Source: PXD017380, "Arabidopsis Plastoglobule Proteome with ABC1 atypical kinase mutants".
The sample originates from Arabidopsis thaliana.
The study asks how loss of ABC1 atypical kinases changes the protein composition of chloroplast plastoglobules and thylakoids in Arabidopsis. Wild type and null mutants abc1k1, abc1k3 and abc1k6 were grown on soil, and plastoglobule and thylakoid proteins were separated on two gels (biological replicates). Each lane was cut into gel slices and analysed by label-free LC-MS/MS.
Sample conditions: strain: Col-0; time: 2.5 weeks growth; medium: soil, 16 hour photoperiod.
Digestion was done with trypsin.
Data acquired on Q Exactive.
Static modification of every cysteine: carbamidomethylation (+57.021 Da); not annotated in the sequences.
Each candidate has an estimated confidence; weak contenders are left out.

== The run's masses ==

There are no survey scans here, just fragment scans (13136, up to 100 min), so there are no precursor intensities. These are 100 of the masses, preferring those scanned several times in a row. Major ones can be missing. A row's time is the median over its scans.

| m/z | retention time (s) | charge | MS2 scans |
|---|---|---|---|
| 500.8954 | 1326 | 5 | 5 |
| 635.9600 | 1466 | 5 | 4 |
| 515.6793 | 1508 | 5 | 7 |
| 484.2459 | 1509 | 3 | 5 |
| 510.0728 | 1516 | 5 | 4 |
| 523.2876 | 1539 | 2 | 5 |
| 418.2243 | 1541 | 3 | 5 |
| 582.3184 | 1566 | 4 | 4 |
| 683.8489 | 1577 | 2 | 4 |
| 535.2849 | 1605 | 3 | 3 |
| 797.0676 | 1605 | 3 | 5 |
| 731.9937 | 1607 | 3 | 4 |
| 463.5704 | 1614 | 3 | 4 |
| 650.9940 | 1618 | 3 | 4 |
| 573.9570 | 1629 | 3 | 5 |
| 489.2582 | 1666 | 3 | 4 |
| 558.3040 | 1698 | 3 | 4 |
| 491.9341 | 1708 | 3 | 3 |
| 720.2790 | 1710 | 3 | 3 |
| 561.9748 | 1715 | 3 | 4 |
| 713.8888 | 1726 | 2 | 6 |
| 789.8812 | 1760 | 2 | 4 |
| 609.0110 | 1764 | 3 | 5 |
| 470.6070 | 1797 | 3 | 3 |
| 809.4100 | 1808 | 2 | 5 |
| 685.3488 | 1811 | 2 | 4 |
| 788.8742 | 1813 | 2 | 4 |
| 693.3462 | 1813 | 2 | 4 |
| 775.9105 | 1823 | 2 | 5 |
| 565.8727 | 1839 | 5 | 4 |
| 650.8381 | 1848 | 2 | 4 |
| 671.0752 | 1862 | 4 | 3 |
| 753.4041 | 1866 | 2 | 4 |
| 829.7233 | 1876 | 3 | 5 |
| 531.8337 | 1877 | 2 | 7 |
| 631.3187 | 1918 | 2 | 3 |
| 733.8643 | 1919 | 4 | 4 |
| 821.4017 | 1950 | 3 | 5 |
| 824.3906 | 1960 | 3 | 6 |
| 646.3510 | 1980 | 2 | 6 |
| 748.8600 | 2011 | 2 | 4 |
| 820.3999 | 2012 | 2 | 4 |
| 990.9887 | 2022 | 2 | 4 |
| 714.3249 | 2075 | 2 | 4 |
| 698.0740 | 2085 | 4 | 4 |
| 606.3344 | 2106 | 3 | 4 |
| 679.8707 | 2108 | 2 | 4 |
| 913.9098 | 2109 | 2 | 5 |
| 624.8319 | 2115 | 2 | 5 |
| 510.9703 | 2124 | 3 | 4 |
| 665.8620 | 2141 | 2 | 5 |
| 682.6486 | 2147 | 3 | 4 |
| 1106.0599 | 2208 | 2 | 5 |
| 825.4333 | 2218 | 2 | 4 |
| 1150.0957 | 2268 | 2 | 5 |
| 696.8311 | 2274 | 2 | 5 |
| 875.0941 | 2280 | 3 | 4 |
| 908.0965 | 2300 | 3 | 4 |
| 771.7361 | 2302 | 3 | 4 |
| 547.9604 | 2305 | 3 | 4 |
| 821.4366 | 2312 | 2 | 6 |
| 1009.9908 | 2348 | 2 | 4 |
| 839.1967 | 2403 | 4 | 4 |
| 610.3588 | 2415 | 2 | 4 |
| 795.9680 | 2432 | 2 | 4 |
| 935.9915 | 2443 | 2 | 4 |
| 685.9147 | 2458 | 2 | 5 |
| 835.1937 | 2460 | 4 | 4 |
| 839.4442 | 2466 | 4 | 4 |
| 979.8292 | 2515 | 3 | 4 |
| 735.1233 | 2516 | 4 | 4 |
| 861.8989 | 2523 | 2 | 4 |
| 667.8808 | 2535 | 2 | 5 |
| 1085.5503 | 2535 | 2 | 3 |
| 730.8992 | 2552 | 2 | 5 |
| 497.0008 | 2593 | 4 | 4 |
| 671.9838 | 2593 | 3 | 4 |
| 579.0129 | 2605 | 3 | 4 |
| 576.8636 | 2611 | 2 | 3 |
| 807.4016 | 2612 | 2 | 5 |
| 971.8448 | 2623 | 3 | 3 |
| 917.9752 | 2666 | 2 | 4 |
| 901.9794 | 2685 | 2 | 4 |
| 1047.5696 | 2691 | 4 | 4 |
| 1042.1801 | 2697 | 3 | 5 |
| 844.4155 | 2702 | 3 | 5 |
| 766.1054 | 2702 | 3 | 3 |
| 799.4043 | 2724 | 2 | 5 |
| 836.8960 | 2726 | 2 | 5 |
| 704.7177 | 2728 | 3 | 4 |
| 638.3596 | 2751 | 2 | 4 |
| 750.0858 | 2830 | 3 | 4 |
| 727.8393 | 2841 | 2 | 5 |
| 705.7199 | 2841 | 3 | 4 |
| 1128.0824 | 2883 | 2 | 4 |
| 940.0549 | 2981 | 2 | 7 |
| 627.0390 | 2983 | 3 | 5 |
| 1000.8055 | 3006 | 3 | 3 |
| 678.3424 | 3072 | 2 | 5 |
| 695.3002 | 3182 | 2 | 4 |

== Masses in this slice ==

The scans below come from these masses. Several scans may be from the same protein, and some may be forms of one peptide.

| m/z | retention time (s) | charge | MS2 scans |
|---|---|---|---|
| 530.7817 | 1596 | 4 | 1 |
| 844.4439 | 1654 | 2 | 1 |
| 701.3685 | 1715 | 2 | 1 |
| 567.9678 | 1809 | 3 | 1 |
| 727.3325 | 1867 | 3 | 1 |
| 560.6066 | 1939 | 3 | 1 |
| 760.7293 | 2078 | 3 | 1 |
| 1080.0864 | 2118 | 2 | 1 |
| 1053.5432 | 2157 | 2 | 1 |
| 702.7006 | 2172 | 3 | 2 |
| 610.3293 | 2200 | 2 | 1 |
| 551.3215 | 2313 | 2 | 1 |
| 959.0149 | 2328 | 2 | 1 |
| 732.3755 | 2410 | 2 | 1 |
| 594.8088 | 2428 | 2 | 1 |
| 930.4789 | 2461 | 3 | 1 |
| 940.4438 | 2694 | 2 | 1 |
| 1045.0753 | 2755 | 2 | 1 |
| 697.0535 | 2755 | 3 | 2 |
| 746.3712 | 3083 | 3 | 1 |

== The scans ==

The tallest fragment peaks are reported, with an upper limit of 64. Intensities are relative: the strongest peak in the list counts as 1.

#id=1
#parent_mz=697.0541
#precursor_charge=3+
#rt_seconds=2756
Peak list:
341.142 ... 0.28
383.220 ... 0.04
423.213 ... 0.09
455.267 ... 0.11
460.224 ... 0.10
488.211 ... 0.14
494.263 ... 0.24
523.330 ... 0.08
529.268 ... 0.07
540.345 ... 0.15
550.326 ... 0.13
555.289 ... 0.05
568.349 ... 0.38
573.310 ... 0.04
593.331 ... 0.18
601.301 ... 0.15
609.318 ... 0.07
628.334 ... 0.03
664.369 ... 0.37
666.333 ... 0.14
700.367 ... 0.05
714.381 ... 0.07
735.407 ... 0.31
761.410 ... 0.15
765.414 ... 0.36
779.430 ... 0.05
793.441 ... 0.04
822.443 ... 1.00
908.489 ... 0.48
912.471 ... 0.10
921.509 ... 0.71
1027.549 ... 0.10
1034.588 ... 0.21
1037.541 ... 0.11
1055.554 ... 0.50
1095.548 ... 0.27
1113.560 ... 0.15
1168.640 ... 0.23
Marked peaks: y4 (494.263), y5 (593.331), y6 (664.369), y7 (735.407), y8 (822.443), y9 (921.509), y10 (1034.588), y14^2 (761.410), b6 (568.349), b9 (908.489), b10 (1055.554), b11 (1168.640), b10-H2O (1037.541), internal-PQDFL (601.301), internal-PQDFLV (700.367)
Likeliest peptide: LIGQGVPQDFLVSAAVAEFK
Probability: 99%
Alternative assignments: none
Protein: Copper chaperone for superoxide dismutase, chloroplastic/cytosolic (CCS, Q9LD47)

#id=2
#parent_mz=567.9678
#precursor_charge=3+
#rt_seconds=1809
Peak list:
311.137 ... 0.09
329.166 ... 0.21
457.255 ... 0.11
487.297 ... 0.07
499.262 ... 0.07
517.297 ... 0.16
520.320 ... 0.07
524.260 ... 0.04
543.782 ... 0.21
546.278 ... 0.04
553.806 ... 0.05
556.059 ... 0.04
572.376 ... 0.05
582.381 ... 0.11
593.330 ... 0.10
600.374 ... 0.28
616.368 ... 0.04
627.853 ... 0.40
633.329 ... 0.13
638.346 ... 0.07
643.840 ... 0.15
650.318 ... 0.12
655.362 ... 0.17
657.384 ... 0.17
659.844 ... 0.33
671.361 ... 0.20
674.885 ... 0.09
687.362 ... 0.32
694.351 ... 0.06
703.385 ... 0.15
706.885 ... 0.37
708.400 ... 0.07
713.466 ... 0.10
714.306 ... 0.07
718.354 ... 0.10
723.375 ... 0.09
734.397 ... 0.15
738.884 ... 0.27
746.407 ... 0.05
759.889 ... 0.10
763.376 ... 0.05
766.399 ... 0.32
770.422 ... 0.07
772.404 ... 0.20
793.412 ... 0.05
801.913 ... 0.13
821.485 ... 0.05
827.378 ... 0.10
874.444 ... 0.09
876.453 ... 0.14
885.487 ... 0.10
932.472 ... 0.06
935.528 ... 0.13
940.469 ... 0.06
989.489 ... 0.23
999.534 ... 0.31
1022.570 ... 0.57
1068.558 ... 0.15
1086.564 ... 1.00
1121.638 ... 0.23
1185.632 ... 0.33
Marked peaks: y4 (520.320), y5 (657.384), y6 (772.404), y7 (885.487), y8 (999.534), y9 (1086.564), y9^2 (543.782), y10 (1185.632), y10^2 (593.330), y11^2 (643.840), y12^2 (687.362), y14^2 (766.399), y15^2 (801.913), y7-CH4SO (821.485), y8-CH4SO (935.528), y9-CH4SO (1022.570), y9-H2O (1068.558), y10-CH4SO (1121.638), y12-CH4SO^2 (655.362), y14-CH4SO^2 (734.397), y15-NH3^2 (793.412)
Likeliest peptide: VASASTVSNLDHM[Oxidation]IIK
Probability: 99%
Alternative assignments: none
Protein: Gamma-soluble NSF attachment protein (GSNAP, Q9SPE5)

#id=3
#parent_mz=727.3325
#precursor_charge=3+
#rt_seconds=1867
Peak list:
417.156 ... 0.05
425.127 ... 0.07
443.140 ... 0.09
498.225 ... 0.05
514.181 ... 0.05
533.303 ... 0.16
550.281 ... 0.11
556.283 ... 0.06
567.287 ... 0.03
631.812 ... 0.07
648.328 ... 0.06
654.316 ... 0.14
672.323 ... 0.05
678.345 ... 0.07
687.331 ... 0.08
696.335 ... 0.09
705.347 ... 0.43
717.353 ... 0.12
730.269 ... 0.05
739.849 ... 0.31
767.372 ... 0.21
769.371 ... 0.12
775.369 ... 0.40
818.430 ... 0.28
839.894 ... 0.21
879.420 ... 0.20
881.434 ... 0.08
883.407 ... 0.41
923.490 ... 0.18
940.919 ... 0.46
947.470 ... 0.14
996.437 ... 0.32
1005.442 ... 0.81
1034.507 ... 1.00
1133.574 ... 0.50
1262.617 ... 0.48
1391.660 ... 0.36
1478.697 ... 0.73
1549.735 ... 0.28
Marked peaks: y5 (648.328), y6 (705.347), y7 (818.430), y8 (947.470), y9 (1034.507), y10 (1133.574), y10^2 (567.287), y11 (1262.617), y11^2 (631.812), y12 (1391.660), y12^2 (696.335), y13 (1478.697), y13^2 (739.849), y14 (1549.735), y14^2 (775.369), y15^2 (839.894), y16^2 (883.407), y17^2 (940.919), y18^2 (1005.442), y6-H2O (687.331), y18-H2O^2 (996.437)
Likeliest peptide: GIEDSEASEEVSEIGDKEEK
Probability: 99%
Alternative assignments: none
Protein: CRM domain-containing protein (AN1_LOCUS20767, A0A654FWU6)

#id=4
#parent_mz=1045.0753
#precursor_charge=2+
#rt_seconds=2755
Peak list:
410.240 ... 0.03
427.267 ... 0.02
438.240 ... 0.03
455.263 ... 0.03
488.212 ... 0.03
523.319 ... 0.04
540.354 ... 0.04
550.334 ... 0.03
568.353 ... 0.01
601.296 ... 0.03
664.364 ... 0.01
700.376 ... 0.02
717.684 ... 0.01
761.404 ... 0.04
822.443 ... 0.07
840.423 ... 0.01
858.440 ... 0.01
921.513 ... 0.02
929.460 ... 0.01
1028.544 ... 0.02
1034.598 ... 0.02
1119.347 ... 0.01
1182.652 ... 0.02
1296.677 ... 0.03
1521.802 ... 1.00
Same neutral mass as scan 1, in a different charge state and at about the same time. Shared peaks include scan 1's b6, y6, y8, y9, y10 and y14^2.
Marked peaks: y6 (664.364), y8 (822.443), y9 (921.513), y10 (1034.598), y12 (1296.677), y14 (1521.802), y14^2 (761.404), b6 (568.353), b6-H2O (550.334), a6 (540.354), internal-PQDFLV (700.376)
Likeliest peptide: LIGQGVPQDFLVSAAVAEFK
Probability: 90%
Alternative assignments: none
Protein: Copper chaperone for superoxide dismutase, chloroplastic/cytosolic (CCS, Q9LD47)

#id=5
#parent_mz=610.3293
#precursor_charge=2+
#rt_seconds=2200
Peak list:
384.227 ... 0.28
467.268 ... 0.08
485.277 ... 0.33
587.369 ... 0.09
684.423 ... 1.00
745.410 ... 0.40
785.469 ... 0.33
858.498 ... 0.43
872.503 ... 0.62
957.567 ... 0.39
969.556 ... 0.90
Marked peaks: y4 (587.369), y5 (684.423), y6 (785.469), y7 (872.503), y8 (969.556), y8^2 (485.277)
Likeliest peptide: YSPSTPWIIR
Probability: 99%
Alternative assignments: none
Protein: Uncharacterized methyltransferase At2g41040, chloroplastic (At2g41040, Q0WPT7)

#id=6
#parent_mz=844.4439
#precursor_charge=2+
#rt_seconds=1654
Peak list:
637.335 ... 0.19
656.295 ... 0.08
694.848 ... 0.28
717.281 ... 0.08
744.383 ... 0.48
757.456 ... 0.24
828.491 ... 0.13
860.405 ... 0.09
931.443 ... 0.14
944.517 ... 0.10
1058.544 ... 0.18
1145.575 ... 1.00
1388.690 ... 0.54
Marked peaks: y7 (757.456), y8 (828.491), y10 (1058.544), y11 (1145.575), y12^2 (637.335), y13 (1388.690), y13^2 (694.848), y14^2 (744.383), b8 (860.405), b9 (931.443), b13-H2O^2 (656.295)
Likeliest peptide: TVVDKSDDAPAETVLK
Probability: 90%
Alternative assignments: none
Protein: Membrane steroid-binding protein 1 (MSBP1, Q9XFM6)

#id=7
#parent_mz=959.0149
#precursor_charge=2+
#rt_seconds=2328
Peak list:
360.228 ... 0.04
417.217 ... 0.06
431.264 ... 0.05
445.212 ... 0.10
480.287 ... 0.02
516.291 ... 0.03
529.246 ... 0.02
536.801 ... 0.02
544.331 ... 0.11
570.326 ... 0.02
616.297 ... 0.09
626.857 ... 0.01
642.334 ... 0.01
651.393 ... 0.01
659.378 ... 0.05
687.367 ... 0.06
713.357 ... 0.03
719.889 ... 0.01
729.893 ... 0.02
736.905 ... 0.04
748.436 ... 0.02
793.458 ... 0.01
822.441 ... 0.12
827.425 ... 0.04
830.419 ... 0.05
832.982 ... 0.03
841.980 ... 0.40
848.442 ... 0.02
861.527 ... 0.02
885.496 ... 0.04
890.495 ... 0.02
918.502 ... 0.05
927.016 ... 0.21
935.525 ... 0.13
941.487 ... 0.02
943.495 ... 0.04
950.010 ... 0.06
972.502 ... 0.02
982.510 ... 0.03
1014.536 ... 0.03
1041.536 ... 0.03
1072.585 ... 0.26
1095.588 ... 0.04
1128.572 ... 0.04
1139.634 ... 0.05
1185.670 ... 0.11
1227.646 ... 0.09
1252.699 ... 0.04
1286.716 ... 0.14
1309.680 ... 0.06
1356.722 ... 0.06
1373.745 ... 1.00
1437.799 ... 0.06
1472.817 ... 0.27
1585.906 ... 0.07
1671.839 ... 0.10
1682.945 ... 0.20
Marked peaks: y3 (360.228), y4 (431.264), y6 (659.378), y7 (822.441), y8 (935.525), y9 (1072.585), y9^2 (536.801), y10 (1185.670), y11 (1286.716), y12 (1373.745), y12^2 (687.367), y13 (1472.817), y13^2 (736.905), y14 (1585.906), y14^2 (793.458), y15 (1682.945), y15^2 (841.980), y16^2 (885.496), b4 (445.212), b9 (982.510), b10 (1095.588), b15 (1671.839), y8-NH3 (918.502), y12-NH3 (1356.722), y15-H2O^2 (832.982), b5-CH4SO (480.287), b8-H2O (827.425), b12-CH4SO (1309.680), a4 (417.217), p-CH4SO^2 (927.016), p-H2O^2 (950.010), internal-HLYD (529.246)
Likeliest peptide: M[Oxidation]SPLVSTLHLYDIANVK
Probability: 99%
Alternative assignments: none
Protein: Malate dehydrogenase, chloroplastic (At3g47520, Q9SN86)

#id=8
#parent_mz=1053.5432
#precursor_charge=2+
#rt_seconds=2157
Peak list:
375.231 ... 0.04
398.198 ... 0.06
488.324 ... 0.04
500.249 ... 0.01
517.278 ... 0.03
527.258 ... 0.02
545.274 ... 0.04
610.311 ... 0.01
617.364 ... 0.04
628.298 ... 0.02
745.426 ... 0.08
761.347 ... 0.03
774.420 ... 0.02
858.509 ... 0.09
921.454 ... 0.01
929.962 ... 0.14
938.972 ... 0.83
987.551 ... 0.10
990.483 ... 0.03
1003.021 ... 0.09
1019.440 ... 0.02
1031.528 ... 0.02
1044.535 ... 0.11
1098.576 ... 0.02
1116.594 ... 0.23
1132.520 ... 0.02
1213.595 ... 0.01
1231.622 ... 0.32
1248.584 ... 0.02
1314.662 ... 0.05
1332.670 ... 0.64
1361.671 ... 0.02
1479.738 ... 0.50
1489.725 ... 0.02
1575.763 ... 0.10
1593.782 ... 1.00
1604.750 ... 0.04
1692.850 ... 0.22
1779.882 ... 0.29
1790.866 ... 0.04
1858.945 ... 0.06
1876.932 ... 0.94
Marked peaks: y4 (488.324), y5 (617.364), y6 (745.426), y7 (858.509), y8 (987.551), y9 (1116.594), y10 (1231.622), y11 (1332.670), y12 (1479.738), y13 (1593.782), y14 (1692.850), y15 (1779.882), y16 (1876.932), y16^2 (938.972), y17^2 (1003.021), b7 (774.420), b11 (1248.584), b12 (1361.671), b13 (1489.725), y9-H2O (1098.576), y11-H2O (1314.662), y13-H2O (1575.763), y16-H2O^2 (929.962), p-H2O^2 (1044.535), internal-PSVNF (545.274)
Likeliest peptide: TKPSVNFTDEEIQELTVR
Probability: 99%
Alternative assignments: none
Protein: Malate dehydrogenase, chloroplastic (At3g47520, Q9SN86)

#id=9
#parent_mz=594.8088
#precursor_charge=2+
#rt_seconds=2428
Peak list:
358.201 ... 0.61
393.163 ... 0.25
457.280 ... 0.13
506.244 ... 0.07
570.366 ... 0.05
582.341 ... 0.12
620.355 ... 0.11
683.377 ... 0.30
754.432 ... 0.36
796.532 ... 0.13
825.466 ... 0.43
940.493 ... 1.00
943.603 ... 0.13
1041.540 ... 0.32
Marked peaks: y4 (582.341), y6 (754.432), y7 (825.466), y8 (940.493), y9 (1041.540)
Likeliest peptide: FTDAATFFLR
Probability: 99%
Alternative assignments: none
Protein: Gamma-soluble NSF attachment protein (GSNAP, Q9SPE5)

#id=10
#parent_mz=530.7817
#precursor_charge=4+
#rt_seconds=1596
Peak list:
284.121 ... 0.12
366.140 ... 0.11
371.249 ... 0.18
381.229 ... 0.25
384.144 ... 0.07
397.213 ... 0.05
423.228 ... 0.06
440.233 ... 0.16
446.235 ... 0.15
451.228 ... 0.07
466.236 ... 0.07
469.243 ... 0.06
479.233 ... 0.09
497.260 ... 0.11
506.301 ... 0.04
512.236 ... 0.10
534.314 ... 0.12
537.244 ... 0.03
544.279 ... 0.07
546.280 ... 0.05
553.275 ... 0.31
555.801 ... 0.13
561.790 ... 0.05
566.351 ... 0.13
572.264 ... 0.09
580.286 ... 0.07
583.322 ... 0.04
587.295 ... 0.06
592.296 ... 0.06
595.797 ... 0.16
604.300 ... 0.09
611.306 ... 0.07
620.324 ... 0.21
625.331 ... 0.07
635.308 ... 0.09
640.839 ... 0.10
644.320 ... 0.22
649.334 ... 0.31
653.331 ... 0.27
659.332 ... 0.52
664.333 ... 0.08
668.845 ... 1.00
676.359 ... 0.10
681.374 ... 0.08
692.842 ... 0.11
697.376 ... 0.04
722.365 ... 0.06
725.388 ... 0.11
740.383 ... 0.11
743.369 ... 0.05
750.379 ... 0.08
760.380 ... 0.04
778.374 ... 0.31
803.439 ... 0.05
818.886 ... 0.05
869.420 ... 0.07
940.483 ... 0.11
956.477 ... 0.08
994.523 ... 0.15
Marked peaks: none made
Likeliest peptide: none found

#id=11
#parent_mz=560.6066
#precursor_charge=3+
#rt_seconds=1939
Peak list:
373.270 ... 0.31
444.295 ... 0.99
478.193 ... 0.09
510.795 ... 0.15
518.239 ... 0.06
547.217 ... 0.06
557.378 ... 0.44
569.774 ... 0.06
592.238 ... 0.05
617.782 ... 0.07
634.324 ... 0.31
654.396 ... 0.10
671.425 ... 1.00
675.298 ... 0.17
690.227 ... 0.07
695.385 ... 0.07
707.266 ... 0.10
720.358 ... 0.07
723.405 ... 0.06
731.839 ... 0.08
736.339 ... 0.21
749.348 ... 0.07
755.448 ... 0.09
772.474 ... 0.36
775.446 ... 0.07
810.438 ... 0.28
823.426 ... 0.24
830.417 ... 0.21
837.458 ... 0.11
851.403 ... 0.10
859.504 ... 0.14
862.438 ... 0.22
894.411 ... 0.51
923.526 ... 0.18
Marked peaks: y4 (444.295), y5 (557.378), y6 (671.425), y7 (772.474), y8 (859.504), b5 (592.238), b6 (707.266), y6-NH3 (654.396), y7-NH3 (755.448), internal-DNTF (478.193)
Likeliest peptide: NDNTFDNSTNIAVVR
Probability: 99%
Alternative assignments: none
Protein: Uncharacterized methyltransferase At2g41040, chloroplastic (At2g41040, Q0WPT7)

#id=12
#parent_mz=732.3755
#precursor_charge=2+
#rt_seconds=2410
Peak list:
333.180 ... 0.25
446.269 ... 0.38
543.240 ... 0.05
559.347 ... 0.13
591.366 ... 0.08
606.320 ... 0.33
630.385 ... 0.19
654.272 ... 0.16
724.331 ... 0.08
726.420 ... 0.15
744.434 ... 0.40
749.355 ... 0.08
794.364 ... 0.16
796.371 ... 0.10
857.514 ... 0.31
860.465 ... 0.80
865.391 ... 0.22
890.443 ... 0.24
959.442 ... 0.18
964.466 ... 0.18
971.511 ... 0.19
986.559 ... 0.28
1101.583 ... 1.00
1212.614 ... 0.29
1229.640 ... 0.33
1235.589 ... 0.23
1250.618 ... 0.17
Marked peaks: y3 (333.180), y4 (446.269), y5 (559.347), y6 (630.385), y7 (744.434), y8 (857.514), y9 (986.559), y10 (1101.583), y11 (1229.640), y7-H2O (726.420), y11-NH3 (1212.614), y11-H2O^2 (606.320)
Likeliest peptide: AYQDELNAILGEK
Probability: 99%
Alternative assignments: none
Protein: Vacuolar protein sorting-associated protein 20 homolog 1 (VPS20.1, Q8GXN6)

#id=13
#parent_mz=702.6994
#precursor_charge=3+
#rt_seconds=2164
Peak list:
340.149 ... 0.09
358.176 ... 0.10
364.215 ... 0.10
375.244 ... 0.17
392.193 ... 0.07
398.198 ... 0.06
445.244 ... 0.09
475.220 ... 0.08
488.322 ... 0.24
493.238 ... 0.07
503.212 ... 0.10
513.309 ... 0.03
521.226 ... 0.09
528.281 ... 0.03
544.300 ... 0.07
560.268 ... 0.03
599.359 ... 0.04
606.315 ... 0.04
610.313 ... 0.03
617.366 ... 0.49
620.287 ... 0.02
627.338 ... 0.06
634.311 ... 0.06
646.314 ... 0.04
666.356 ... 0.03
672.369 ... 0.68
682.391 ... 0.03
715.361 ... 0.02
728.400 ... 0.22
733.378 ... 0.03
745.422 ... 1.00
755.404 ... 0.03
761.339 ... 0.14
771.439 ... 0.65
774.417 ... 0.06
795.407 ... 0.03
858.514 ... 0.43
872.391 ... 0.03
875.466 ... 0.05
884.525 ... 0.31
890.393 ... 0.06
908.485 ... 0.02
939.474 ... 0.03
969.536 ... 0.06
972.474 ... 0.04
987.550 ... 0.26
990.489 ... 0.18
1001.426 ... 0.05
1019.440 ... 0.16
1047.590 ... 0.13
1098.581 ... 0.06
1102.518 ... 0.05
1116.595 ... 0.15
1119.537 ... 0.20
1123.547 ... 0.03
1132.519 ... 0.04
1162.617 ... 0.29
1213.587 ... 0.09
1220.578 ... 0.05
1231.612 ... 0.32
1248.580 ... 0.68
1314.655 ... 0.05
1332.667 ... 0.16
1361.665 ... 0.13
The same neutral mass as scan 8, in a different charge state and at about the same time. Shared peaks include that scan's y4, y5, y6, y7, y8, y9, y10 and y11.
Marked peaks: y4 (488.322), y5 (617.366), y6 (745.422), y7 (858.514), y8 (987.550), y9 (1116.595), y10 (1231.612), y11 (1332.667), b5 (513.309), b7 (774.417), b8 (875.466), b9 (990.489), b10 (1119.537), b10^2 (560.268), b11 (1248.580), b12 (1361.665), y5-H2O (599.359), y6-NH3 (728.400), y6-H2O^2 (364.215), y8-H2O (969.536), y9-H2O (1098.581), y11-H2O (1314.655), b9-H2O (972.474), b10-NH3 (1102.518), a11 (1220.578)
Likeliest peptide: TKPSVNFTDEEIQELTVR
Probability: 99%
Alternative assignments: none
Protein: Malate dehydrogenase, chloroplastic (At3g47520, Q9SN86)

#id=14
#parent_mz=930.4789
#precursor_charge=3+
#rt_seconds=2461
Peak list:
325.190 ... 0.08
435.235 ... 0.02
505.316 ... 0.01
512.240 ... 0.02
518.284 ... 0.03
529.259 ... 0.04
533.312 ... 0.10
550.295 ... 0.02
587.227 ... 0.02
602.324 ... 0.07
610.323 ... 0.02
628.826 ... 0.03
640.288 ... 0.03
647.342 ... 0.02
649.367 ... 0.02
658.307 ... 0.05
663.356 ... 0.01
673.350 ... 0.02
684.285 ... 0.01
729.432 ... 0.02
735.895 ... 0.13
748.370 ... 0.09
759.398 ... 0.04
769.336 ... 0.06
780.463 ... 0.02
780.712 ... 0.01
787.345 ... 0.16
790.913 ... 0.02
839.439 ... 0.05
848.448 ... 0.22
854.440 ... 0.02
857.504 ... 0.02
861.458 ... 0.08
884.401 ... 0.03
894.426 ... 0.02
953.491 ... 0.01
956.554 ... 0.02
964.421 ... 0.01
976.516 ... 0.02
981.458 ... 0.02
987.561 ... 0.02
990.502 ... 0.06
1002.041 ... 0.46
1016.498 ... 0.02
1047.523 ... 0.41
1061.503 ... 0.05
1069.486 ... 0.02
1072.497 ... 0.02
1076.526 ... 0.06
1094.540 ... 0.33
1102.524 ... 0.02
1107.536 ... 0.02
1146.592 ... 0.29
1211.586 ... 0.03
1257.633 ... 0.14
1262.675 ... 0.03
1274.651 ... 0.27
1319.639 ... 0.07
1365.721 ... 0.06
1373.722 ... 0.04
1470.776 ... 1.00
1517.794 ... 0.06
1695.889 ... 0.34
Marked peaks: y4 (518.284), y6 (748.370), y7 (861.458), y8 (990.502), y9 (1047.523), y10 (1146.592), y11 (1274.651), y12 (1373.722), y13 (1470.776), y13^2 (735.895), y15 (1695.889), y15^2 (848.448), y18^2 (1002.041), b5 (529.259), b6 (658.307), b7 (787.345), b8 (884.401), b9 (981.458), b10 (1094.540), b12 (1319.639), y11-NH3 (1257.633), y11-H2O^2 (628.826), y14-H2O^2 (790.913), y15-H2O^2 (839.439), b5-NH3 (512.240), b6-H2O (640.288), b7-H2O (769.336), b9-NH3 (964.421), b10-H2O (1076.526), internal-QPV (325.190), internal-PPIPQ (533.312), internal-PVQVGE (610.323), internal-PQPVQV (649.367)
Likeliest peptide: SLAQEEEPPIPQPVQVGEITEEELK
Probability: 99%
Alternative assignments: none
Protein: Membrane steroid-binding protein 1 (MSBP1, Q9XFM6)

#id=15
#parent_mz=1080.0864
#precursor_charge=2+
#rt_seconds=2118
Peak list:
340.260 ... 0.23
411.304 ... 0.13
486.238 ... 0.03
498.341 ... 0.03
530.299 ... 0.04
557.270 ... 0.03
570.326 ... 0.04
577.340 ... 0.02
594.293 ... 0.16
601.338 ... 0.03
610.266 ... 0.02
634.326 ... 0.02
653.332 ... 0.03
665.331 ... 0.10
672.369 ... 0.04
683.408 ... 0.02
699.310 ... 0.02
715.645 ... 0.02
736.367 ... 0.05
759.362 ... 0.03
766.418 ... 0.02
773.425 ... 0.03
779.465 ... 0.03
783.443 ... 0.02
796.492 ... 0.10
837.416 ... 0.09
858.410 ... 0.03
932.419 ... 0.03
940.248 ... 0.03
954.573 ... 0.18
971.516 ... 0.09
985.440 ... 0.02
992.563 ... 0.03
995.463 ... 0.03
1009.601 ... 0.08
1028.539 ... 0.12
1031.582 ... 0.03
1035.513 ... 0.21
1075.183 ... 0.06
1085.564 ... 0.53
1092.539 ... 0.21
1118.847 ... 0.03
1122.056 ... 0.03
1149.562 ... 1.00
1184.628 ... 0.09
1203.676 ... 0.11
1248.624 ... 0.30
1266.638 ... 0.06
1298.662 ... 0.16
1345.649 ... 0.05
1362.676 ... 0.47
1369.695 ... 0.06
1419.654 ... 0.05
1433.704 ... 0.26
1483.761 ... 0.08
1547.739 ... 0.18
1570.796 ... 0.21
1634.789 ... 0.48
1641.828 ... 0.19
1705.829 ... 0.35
Marked peaks: y6 (594.293), y7 (665.331), y8 (736.367), y9 (837.416), y11 (1035.513), y12 (1092.539), y13 (1149.562), y14 (1248.624), y15 (1362.676), y16 (1433.704), y17 (1547.739), y18 (1634.789), y19 (1705.829), b3 (340.260), b8 (796.492), b10 (1009.601), y8-CH4SO (672.369), y11-CH4SO (971.516), y12-CH4SO (1028.539), y13-CH4SO (1085.564), y14-CH4SO (1184.628), y15-NH3 (1345.649), y17-CH4SO (1483.761), y18-CH4SO (1570.796), y19-CH4SO (1641.828), b8-NH3 (779.465), b10-NH3 (992.563), b13-NH3 (1203.676)
Likeliest peptide: LLLLASNANVGGPTTAAGM[Oxidation]ATAK as its M+1 isotope
Probability: 99%
Alternative assignments: none
Protein: Membrane protein YjcL (C24_LOCUS25337, A0A5S9YE24)

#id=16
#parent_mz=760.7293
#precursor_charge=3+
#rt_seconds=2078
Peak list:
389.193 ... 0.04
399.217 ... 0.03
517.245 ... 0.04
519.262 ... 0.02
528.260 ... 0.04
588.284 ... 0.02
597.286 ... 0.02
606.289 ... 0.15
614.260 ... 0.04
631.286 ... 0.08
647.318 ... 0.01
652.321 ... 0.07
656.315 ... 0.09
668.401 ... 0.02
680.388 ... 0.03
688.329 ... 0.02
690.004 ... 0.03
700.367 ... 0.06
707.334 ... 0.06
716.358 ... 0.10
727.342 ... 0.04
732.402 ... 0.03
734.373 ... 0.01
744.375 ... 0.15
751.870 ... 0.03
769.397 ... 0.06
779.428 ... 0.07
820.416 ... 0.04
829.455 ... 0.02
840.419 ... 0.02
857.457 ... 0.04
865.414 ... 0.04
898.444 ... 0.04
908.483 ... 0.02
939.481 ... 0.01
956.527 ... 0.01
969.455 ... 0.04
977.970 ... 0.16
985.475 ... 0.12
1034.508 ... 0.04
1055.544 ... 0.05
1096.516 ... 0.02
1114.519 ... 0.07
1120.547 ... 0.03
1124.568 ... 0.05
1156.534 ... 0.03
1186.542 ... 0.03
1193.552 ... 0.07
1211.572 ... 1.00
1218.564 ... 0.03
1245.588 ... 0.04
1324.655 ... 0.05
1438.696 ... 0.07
Marked peaks: y4 (528.260), y5 (656.315), y6 (769.397), y7 (898.444), y8 (985.475), y9 (1114.519), y10 (1211.572), y10^2 (606.289), y11 (1324.655), y12 (1438.696), y14^2 (865.414), y16^2 (977.970), y16^3 (652.321), y17^2 (1034.508), b8 (956.527), y9-H2O (1096.516), y10-H2O (1193.552), y10-H2O^2 (597.286), y16-NH3^2 (969.455), internal-PQYQ (517.245), internal-YQNI (519.262), internal-PQYQN (631.286), internal-PQYQNI (744.375)
Likeliest peptide: LVLPQYQNIPESEIQESHR
Probability: 99%
Alternative assignments: none
Protein: 2-oxoadipate dioxygenase/decarboxylase, chloroplastic (At1g07040, Q9LMJ7)

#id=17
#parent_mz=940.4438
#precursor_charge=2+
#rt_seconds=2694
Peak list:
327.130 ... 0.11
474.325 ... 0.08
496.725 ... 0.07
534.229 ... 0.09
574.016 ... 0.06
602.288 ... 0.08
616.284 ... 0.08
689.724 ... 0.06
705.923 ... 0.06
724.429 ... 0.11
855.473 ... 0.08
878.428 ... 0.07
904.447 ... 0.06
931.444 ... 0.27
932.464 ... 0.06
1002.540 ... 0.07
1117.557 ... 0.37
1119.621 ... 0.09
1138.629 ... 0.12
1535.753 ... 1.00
Marked peaks: y4 (474.325), y6 (724.429), y7 (855.473), y8 (1002.540), y9 (1117.557), y13 (1535.753), b3-H2O (327.130), p-H2O^2 (931.444)
Likeliest peptide: QSEPSSFDFMSYIITK
Probability: 90%
Alternative assignments: none
Protein: Heterodimeric geranylgeranyl pyrophosphate synthase large subunit 1, chloroplastic (GGPPS1, P34802)

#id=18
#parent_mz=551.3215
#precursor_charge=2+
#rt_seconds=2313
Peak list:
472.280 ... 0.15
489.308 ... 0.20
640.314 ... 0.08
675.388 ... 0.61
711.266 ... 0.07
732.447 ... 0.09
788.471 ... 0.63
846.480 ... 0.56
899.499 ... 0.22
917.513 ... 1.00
Marked peaks: y4 (489.308), y5 (675.388), y6 (788.471), y7 (917.513), y4-NH3 (472.280), y7-H2O (899.499)
Likeliest peptide: ALELWQTLK
Probability: 99%
Alternative assignments: none
Protein: Membrane steroid-binding protein 1 (MSBP1, Q9XFM6)

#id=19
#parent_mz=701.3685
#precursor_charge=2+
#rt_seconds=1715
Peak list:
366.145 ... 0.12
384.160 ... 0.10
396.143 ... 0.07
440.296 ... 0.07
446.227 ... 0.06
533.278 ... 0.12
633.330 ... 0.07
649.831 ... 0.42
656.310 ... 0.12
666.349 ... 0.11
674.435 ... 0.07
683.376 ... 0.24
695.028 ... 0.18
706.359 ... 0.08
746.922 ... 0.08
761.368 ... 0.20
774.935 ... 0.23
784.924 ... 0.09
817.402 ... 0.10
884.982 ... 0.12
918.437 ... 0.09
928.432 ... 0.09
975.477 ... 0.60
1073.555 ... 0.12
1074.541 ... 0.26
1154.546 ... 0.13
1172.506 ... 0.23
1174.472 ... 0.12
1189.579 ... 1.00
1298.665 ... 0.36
Marked peaks: y4 (446.227), y8 (817.402), y9 (918.437), y10 (975.477), y11 (1074.541), y12 (1189.579)
Likeliest peptide: VIDVGTNAVSDPSK
Probability: 90%
Alternative assignments: none
Protein: Bifunctional protein FolD 2 (FOLD2, Q9LHH7)

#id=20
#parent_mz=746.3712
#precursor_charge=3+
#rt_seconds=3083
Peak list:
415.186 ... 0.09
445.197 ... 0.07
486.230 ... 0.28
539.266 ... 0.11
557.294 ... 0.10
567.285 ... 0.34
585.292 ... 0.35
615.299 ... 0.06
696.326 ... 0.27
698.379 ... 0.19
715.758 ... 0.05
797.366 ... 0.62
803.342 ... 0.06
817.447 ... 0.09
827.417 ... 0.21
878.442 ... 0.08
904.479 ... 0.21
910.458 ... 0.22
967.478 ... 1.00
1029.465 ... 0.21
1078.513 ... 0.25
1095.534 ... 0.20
Marked peaks: y4 (567.285), y5 (696.326), y6 (797.366), y7 (910.458), y8 (967.478), y9 (1095.534), b4 (415.186), b5 (486.230), b6 (585.292), b7 (698.379), b8 (827.417), b10 (1029.465), y9-NH3 (1078.513), y9-H2O^2 (539.266), a6 (557.294), internal-IESD (445.197)
Likeliest peptide: N[Deamidated]GLEAVIESDLQGLTEYEQK
Probability: 95%
Alternative assignments: none
Protein: Malate dehydrogenase, chloroplastic (At3g47520, Q9SN86)

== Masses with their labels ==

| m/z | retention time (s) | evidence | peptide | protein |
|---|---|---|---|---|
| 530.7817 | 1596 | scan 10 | unknown | - |
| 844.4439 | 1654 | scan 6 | TVVDKSDDAPAETVLK | MSBP1 |
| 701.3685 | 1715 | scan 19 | VIDVGTNAVSDPSK | FOLD2 |
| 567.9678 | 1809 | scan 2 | VASASTVSNLDHM[Oxidation]IIK | GSNAP |
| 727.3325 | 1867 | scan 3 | GIEDSEASEEVSEIGDKEEK | CRM domain-containing protein (A0A654FWU6) |
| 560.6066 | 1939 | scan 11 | NDNTFDNSTNIAVVR | At2g41040 |
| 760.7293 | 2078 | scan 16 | LVLPQYQNIPESEIQESHR | At1g07040 |
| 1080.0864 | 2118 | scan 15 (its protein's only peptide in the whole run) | LLLLASNANVGGPTTAAGM[Oxidation]ATAK as its M+1 isotope | Membrane protein YjcL (A0A5S9YE24) (rests on one peptide) |
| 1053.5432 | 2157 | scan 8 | TKPSVNFTDEEIQELTVR | At3g47520 |
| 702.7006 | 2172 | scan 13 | TKPSVNFTDEEIQELTVR | At3g47520 |
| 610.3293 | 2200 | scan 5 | YSPSTPWIIR | At2g41040 |
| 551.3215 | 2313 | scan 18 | ALELWQTLK | MSBP1 |
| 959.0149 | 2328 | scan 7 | M[Oxidation]SPLVSTLHLYDIANVK | At3g47520 |
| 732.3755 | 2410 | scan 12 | AYQDELNAILGEK | VPS20.1 |
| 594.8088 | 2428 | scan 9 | FTDAATFFLR | GSNAP |
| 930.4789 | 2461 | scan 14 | SLAQEEEPPIPQPVQVGEITEEELK | MSBP1 |
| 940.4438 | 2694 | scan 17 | QSEPSSFDFMSYIITK | GGPPS1 |
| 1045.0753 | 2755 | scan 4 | LIGQGVPQDFLVSAAVAEFK | CCS |
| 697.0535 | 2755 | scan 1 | LIGQGVPQDFLVSAAVAEFK | CCS |
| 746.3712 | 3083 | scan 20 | N[Deamidated]GLEAVIESDLQGLTEYEQK | At3g47520 |

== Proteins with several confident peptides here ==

- Scans 2 and 9: 2 peptides of Gamma-soluble NSF attachment protein (GSNAP, Q9SPE5). These scans cover residues 166-175 and 249-264 of its 291 residues.
- Scans 5 and 11: 2 peptides of Uncharacterized methyltransferase At2g41040, chloroplastic (At2g41040, Q0WPT7). These scans cover residues 230-244 and 297-306 of its 352 residues.
- Scans 6, 14 and 18: 3 peptides of Membrane steroid-binding protein 1 (MSBP1, Q9XFM6). These scans cover residues 2-10, 57-81 and 202-217 of its 220 residues.
- Scans 7, 8, 13 and 20: 3 peptides of Malate dehydrogenase, chloroplastic (At3g47520, Q9SN86). These scans cover residues 104-120, 270-287 and 355-374 of its 403 residues.